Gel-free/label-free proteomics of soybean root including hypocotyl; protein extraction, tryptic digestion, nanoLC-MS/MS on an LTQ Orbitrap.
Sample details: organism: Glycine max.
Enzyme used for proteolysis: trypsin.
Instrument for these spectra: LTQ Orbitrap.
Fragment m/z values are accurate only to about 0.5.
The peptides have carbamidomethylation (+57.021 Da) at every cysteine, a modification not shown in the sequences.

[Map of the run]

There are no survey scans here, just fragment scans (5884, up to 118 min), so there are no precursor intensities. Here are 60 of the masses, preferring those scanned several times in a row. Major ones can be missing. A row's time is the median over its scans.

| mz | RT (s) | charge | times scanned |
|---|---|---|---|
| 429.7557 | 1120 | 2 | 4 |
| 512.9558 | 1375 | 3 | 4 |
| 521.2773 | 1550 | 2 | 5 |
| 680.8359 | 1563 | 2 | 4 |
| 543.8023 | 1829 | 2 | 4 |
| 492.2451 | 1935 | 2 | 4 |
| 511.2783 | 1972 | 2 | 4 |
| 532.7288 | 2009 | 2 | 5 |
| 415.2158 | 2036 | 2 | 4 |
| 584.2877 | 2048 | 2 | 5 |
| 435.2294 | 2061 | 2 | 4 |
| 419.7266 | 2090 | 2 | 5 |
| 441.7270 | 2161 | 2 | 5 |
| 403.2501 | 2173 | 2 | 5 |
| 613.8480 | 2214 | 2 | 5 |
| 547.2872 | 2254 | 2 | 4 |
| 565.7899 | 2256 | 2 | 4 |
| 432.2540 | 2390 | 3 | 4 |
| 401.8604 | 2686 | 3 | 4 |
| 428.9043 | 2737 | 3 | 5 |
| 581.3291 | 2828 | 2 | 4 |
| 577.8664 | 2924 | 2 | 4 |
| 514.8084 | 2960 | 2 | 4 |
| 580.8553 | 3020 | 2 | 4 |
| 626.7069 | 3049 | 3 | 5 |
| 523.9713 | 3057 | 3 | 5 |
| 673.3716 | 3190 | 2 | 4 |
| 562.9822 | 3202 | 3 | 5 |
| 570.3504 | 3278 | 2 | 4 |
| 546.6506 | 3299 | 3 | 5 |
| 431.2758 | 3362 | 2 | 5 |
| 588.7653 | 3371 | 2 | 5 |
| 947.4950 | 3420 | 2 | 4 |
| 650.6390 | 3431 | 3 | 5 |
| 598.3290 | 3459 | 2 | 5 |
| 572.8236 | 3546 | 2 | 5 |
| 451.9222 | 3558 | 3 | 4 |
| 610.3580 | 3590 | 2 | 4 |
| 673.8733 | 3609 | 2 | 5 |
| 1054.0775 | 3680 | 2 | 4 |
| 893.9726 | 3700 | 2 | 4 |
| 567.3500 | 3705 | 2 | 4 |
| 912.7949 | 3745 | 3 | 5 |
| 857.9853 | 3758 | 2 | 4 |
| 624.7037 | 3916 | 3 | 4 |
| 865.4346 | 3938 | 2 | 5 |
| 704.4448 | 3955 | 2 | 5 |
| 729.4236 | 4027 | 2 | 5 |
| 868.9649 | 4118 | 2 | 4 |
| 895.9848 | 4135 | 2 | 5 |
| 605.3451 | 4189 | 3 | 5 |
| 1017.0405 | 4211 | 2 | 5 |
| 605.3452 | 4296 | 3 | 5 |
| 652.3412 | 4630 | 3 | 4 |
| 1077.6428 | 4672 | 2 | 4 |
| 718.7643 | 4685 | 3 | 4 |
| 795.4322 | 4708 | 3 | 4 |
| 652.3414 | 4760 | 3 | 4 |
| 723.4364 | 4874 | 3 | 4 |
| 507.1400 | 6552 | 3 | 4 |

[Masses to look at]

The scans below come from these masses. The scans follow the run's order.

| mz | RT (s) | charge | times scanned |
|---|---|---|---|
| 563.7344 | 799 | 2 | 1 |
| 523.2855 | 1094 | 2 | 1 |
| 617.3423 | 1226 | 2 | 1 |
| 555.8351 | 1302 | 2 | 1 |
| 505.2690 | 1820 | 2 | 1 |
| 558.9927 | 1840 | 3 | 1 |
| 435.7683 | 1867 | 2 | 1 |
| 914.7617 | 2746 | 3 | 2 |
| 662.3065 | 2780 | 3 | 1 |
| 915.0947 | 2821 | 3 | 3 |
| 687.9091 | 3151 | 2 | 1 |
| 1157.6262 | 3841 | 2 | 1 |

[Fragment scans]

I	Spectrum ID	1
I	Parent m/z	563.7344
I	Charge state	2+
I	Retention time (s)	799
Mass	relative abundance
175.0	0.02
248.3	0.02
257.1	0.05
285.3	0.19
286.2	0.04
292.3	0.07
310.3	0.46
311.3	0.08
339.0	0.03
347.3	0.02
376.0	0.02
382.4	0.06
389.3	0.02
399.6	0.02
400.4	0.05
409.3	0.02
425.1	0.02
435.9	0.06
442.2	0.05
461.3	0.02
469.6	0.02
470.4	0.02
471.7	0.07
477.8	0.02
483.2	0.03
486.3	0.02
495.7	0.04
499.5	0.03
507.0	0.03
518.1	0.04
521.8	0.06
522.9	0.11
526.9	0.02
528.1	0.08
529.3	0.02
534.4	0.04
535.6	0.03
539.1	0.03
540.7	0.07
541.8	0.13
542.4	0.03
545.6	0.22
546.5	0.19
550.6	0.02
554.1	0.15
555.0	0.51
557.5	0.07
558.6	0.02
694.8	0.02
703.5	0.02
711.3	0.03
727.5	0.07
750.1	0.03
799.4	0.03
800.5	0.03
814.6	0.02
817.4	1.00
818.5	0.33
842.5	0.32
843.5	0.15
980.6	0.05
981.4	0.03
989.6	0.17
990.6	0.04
Possible sequences:
1) HFDCAADYK 99%
Marked peaks:
817.4	b7
555.0	prec-H2O(2+)
310.3	y2
818.5	b7 iso1
842.5	y7
285.3	b2
989.6	y8
843.5	y7 iso1
727.5	y6
292.3	y2-H2O
382.4	b3-H2O
980.6	b8
400.4	b3
990.6	y8 iso1
981.4	b8 iso1
799.4	b7-H2O

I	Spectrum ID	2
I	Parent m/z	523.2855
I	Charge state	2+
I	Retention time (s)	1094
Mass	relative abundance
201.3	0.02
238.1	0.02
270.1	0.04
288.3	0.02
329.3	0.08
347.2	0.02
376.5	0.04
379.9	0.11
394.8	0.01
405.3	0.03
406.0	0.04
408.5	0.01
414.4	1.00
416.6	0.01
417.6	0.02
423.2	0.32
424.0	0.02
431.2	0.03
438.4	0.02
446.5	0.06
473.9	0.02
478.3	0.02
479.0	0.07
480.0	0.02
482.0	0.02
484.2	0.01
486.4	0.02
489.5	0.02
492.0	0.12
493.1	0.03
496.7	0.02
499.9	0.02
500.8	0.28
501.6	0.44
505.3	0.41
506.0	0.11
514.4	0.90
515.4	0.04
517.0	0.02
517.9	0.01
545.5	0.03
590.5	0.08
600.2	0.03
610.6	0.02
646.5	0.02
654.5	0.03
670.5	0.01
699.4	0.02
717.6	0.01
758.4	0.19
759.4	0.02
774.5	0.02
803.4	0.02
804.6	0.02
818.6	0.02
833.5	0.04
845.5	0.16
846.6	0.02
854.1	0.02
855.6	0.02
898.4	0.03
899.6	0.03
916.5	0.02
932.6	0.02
Possible sequences:
1) ISAGATVVGDR 90%
Marked peaks:
414.4	y9-H2O(2+)
514.4	prec-H2O(2+)
501.6	b6
423.2	y9(2+)
845.5	y9
329.3	b4
446.5	y4
545.5	y5
347.2	y3
774.5	y8
201.3	b2
846.6	y9 iso1

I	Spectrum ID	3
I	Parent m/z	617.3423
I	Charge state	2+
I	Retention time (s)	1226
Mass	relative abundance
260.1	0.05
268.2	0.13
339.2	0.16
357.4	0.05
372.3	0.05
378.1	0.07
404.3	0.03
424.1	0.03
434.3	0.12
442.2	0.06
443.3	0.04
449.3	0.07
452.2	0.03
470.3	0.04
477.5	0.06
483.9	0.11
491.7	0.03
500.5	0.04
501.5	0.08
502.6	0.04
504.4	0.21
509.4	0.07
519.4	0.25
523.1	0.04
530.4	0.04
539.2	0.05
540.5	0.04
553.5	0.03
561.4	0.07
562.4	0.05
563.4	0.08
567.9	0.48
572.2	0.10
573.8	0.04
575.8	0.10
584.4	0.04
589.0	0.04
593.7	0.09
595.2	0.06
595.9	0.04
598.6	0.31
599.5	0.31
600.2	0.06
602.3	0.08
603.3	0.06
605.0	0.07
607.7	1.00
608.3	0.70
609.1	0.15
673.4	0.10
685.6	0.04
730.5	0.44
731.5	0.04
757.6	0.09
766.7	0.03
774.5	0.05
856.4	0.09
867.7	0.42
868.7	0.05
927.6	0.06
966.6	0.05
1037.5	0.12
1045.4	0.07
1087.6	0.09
Possible sequences:
1) VPAVHGPVVACK 99%
Marked peaks:
608.3	prec-H2O(2+)
567.9	y11(2+)
730.5	y7
867.7	y8
519.4	y10(2+)
504.4	b5
339.2	a4
268.2	b3
434.3	y8(2+)
1037.5	y10
483.9	y9(2+)
673.4	y6
1087.6	b11
757.6	b8
856.4	b9
561.4	b6
378.1	y3
927.6	b10
868.7	y8 iso1
966.6	y9
731.5	y7 iso1

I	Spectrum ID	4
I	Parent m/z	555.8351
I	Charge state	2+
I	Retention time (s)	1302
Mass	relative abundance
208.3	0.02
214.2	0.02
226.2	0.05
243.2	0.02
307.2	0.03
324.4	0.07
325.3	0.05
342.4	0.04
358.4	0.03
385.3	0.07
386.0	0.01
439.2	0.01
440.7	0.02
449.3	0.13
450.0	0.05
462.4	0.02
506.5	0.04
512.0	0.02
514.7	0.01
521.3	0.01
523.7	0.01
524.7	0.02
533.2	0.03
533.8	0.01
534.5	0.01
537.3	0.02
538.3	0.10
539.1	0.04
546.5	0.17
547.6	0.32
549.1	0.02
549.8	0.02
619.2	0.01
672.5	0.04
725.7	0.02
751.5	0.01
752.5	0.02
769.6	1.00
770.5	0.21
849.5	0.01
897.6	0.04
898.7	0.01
Possible sequences:
1) VNKPPISLSR 50%
2) VNKPPLSLSR 50%
Mass alone cannot separate the I and L versions.
Marked peaks for the first candidate:
769.6	y7
770.5	y7 iso1
449.3	y8(2+)
385.3	y7(2+)
324.4	b3-H2O
506.5	y9(2+)
897.6	y8
342.4	b3
672.5	y6
358.4	y3-NH3
752.5	y7-NH3
214.2	b2
462.4	y4
898.7	y8 iso1

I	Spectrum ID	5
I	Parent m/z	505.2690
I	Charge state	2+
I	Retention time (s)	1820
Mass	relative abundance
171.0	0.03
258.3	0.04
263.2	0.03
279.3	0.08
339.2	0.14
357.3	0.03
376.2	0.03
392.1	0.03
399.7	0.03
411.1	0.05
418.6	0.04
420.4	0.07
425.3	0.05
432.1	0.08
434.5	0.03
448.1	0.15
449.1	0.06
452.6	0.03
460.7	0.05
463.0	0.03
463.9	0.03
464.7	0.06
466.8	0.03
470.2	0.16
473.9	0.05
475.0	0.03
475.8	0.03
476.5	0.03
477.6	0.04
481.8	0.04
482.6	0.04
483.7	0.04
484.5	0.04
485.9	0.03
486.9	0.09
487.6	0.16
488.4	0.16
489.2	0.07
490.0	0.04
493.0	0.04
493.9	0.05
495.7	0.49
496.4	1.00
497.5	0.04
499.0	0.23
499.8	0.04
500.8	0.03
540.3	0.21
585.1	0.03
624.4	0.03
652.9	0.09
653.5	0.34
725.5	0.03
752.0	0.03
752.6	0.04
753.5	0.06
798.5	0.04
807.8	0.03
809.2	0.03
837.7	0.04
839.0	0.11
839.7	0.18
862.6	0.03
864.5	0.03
Possible sequences:
1) GLSVIDSYR 99%
Marked peaks:
496.4	prec-H2O(2+)
653.5	y5
540.3	y4
839.7	y7
470.2	b5
339.2	b4-H2O
425.3	y3
258.3	b3
357.3	b4
171.0	b2

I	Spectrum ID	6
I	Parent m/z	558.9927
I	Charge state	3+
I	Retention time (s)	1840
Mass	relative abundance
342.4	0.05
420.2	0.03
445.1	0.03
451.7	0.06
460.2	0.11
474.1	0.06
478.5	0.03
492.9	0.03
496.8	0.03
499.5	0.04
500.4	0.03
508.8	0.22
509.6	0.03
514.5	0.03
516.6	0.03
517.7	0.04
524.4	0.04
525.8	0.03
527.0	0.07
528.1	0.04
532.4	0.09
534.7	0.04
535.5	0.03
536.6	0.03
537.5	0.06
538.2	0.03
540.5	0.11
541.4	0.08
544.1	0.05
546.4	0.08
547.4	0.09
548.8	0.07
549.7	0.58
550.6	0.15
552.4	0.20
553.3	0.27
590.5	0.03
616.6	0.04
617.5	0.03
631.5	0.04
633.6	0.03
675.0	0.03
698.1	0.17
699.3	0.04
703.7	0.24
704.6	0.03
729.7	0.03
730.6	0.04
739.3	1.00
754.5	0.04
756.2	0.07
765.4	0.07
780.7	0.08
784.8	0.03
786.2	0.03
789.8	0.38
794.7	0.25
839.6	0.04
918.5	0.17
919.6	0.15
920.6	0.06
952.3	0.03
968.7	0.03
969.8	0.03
Possible sequences:
1) PTAGSLRPIVHGQTLK 99%
Marked peaks:
739.3	y14(2+)
789.8	y15(2+)
553.3	prec-H2O(3+)
703.7	y13(2+)
546.4	y5

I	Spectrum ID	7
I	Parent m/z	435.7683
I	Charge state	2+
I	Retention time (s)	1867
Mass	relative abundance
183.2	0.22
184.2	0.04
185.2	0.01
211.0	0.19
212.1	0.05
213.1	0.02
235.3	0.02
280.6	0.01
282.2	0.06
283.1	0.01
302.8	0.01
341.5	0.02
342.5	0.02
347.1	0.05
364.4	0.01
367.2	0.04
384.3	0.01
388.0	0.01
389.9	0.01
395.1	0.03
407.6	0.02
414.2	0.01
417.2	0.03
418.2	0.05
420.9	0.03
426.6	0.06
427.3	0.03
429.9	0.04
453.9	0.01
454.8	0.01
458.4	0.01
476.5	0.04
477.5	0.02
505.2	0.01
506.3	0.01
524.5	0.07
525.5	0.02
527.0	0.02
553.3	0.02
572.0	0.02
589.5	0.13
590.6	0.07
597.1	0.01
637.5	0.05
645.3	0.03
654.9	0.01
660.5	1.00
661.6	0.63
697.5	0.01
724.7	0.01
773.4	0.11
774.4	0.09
Possible sequences:
1) PLAIELSK 90%
Marked peaks:
660.5	y6
183.2	a2
211.0	b2
589.5	y5
773.4	y7
524.5	b5
282.2	b3
637.5	b6
347.1	y3
476.5	y4
525.5	b5 iso1
477.5	y4 iso1

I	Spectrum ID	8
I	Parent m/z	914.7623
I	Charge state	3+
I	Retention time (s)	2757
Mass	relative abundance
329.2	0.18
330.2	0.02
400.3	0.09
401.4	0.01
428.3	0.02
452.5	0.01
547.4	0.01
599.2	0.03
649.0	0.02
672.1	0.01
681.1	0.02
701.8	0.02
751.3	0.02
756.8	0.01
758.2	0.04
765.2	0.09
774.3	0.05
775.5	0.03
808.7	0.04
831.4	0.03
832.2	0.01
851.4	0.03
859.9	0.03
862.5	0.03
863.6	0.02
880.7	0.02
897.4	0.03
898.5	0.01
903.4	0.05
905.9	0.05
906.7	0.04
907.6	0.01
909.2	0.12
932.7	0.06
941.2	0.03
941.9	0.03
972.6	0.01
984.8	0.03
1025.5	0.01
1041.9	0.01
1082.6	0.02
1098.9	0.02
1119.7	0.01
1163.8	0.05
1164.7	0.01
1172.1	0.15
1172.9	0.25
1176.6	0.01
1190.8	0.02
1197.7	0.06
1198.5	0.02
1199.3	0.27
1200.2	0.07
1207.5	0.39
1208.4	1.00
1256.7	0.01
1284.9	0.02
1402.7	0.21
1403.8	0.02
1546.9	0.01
Possible sequences:
1) HWVTLNEPYGYSVNGYSGGNFAPGR 99%
Marked peaks:
1207.5	b22(2+)
329.2	y3
1172.1	b21(2+)
909.2	prec-H2O(3+)
765.2	b13-H2O(2+) or y15-NH3(2+)
400.3	y4
1197.7	b10
774.3	b13(2+)
984.8	b17(2+)
941.2	b16(2+)
1198.5	b10 iso1
681.1	b11(2+)
1284.9	b24(2+)
1546.9	b13
401.4	y4 iso1

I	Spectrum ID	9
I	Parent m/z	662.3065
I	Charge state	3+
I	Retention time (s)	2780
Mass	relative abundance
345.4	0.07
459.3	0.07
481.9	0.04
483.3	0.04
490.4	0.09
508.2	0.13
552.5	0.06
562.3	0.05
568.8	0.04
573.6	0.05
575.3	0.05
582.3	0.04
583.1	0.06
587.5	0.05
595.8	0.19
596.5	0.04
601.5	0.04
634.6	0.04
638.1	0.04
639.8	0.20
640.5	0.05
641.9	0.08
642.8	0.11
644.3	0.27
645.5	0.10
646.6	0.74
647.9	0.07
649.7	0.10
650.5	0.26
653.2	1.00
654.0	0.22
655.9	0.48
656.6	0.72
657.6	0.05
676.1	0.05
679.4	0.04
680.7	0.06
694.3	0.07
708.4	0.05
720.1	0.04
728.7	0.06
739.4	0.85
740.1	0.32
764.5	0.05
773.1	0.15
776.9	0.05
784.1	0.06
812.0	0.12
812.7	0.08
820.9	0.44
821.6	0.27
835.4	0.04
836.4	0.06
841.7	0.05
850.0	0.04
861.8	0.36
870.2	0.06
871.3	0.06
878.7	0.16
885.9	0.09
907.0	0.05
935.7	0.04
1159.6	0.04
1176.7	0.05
Possible sequences:
1) DGGDYWTSDAGPLEAFKR 99%
Marked peaks:
739.4	y13(2+)
646.6	y12(2+)
656.6	prec-H2O(3+)
820.9	y14(2+)
650.5	y5
595.8	y11(2+)
878.7	y15(2+)
508.2	b5
812.0	y14-H2O(2+)
490.4	b9-H2O(2+)
694.3	b6
552.5	y10(2+)
907.0	y16(2+)
935.7	y17(2+)

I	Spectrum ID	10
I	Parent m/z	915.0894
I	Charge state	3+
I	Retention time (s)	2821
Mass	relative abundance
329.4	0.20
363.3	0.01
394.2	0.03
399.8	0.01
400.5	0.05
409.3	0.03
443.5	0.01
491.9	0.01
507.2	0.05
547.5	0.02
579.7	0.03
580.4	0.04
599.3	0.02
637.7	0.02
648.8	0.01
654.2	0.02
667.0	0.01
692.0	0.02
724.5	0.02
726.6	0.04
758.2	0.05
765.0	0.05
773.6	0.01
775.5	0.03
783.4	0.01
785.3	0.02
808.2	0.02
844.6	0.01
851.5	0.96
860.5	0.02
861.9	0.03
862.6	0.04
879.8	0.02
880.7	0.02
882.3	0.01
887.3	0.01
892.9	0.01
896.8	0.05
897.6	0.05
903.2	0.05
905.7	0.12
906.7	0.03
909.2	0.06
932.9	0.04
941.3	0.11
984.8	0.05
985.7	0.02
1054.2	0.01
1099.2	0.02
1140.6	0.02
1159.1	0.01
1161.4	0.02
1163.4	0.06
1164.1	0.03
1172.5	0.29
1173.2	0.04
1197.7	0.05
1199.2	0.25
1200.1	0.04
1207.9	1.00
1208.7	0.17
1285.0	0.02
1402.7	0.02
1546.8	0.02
Compared with scan 8, the neutral mass is about 0.98 Da heavier. Recurring here: scan 8's b16(2+), b21(2+), b22(2+), y3 and y4.
Possible sequences:
1) HWVTLNEPYGYSVN[+0.9840]GYSGGNFAPGR 95%
Marked peaks:
1207.9	b22(2+)
1172.5	b21(2+)
1199.2	b22-H2O(2+)
329.4	y3
941.3	b16(2+)
909.2	prec-H2O(3+)
400.5	y4
775.5	y8
1099.2	b20(2+)
547.5	y5

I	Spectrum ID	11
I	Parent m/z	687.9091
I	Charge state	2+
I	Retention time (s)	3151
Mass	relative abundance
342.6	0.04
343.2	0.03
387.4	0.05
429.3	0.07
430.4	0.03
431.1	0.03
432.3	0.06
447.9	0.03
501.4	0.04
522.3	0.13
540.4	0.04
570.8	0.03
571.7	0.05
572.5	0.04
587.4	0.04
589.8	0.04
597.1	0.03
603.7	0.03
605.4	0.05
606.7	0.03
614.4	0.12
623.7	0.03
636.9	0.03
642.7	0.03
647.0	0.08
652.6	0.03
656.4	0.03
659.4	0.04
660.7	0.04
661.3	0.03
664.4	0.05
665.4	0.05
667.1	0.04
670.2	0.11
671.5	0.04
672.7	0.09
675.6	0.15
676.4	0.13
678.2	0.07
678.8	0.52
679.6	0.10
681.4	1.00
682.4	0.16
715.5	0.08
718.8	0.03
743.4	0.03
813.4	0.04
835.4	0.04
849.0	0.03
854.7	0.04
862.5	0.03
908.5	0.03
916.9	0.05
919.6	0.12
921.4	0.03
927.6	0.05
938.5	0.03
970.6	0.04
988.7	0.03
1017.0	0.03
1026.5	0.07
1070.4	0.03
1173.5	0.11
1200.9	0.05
Possible sequences:
1) LTQLGFTNLVLR 99%
Marked peaks:
678.8	prec-H2O(2+)
919.6	y8
614.4	y5
715.5	y6
1200.9	b11
387.4	y3
970.6	b9-H2O
862.5	y7
988.7	b9
743.4	b7-H2O
343.2	b3

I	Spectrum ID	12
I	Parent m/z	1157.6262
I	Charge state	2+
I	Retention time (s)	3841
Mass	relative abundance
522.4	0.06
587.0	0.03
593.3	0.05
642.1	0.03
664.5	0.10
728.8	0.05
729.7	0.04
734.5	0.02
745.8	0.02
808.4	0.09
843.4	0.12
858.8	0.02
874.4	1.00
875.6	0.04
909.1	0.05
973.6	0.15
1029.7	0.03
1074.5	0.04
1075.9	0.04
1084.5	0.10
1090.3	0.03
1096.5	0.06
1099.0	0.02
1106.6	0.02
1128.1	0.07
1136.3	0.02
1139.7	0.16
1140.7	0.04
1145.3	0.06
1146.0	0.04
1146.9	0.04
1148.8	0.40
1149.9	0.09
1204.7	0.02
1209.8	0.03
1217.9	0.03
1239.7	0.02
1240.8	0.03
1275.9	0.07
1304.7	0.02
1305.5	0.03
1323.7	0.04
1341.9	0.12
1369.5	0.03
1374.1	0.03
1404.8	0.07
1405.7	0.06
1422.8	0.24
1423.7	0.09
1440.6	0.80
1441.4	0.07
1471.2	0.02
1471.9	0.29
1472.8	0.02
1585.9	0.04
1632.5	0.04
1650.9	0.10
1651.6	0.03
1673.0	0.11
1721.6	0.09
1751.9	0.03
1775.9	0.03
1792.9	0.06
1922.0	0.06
Possible sequences:
1) ALVNMISNPVNSTVPIAAEVFK 99%
Marked peaks:
874.4	y8
1440.6	b14
1148.8	prec-H2O(2+)
1471.9	y14
1422.8	b14-H2O
973.6	y9
1341.9	b13
843.4	b8
1673.0	y16
664.5	y6
1650.9	b16
1423.7	b14-H2O iso1
1275.9	y12
522.4	y4
1792.9	b18
1922.0	b19
593.3	y5
1323.7	b13-H2O
875.6	y8 iso1
1585.9	y15
1074.5	y10
1240.8	b12
1775.9	b18-NH3
1472.8	y14 iso1

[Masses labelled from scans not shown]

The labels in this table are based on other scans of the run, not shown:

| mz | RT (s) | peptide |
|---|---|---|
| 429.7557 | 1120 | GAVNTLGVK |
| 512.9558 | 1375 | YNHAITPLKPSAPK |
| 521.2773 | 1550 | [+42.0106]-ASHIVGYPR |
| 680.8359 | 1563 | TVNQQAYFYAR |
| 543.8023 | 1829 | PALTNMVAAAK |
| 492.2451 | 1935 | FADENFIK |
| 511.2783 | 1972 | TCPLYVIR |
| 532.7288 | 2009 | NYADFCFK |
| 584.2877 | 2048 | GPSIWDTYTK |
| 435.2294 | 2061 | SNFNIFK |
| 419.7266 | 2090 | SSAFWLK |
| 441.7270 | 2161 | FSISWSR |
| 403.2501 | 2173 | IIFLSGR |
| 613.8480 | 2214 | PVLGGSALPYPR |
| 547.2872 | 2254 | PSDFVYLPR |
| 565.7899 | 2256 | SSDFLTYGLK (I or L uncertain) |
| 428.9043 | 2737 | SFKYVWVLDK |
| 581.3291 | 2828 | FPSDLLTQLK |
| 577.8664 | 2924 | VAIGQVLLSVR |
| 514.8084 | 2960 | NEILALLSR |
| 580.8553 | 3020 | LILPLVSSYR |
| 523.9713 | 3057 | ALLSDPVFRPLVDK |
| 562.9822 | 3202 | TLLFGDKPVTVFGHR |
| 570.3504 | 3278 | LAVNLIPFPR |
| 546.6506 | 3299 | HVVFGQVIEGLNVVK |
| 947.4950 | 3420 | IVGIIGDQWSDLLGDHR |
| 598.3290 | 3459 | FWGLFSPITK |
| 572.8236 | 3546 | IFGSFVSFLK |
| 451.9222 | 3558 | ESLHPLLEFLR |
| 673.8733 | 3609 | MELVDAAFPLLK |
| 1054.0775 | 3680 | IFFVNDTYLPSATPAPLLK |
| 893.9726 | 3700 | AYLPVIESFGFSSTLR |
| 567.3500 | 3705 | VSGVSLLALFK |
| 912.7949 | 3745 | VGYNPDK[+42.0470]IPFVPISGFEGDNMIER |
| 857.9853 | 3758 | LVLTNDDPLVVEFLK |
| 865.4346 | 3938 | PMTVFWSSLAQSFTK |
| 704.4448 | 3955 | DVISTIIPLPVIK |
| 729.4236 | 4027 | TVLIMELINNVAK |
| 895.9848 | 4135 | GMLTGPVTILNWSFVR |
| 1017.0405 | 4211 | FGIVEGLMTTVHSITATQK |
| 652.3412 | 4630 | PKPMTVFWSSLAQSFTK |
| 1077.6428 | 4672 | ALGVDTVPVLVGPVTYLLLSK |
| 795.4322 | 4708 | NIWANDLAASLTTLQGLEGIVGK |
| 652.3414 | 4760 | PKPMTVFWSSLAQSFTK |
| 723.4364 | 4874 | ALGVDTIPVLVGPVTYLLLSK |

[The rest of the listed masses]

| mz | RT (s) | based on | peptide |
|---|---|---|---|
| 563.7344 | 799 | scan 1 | HFDCAADYK |
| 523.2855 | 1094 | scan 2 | ISAGATVVGDR |
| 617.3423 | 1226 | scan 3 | VPAVHGPVVACK |
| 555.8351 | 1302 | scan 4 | VNKPPISLSR (I or L uncertain) |
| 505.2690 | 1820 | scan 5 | GLSVIDSYR |
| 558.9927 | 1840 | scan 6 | PTAGSLRPIVHGQTLK |
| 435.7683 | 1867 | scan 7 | PLAIELSK |
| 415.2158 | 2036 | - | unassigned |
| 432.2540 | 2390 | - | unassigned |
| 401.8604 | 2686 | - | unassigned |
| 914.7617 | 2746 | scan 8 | HWVTLNEPYGYSVNGYSGGNFAPGR |
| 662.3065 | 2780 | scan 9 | DGGDYWTSDAGPLEAFKR |
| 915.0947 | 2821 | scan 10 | HWVTLNEPYGYSVN[+0.9840]GYSGGNFAPGR |
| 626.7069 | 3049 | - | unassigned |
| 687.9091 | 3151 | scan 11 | LTQLGFTNLVLR |
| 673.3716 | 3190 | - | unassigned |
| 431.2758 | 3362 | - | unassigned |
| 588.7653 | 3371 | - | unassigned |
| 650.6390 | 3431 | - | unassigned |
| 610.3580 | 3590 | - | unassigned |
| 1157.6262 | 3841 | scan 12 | ALVNMISNPVNSTVPIAAEVFK |
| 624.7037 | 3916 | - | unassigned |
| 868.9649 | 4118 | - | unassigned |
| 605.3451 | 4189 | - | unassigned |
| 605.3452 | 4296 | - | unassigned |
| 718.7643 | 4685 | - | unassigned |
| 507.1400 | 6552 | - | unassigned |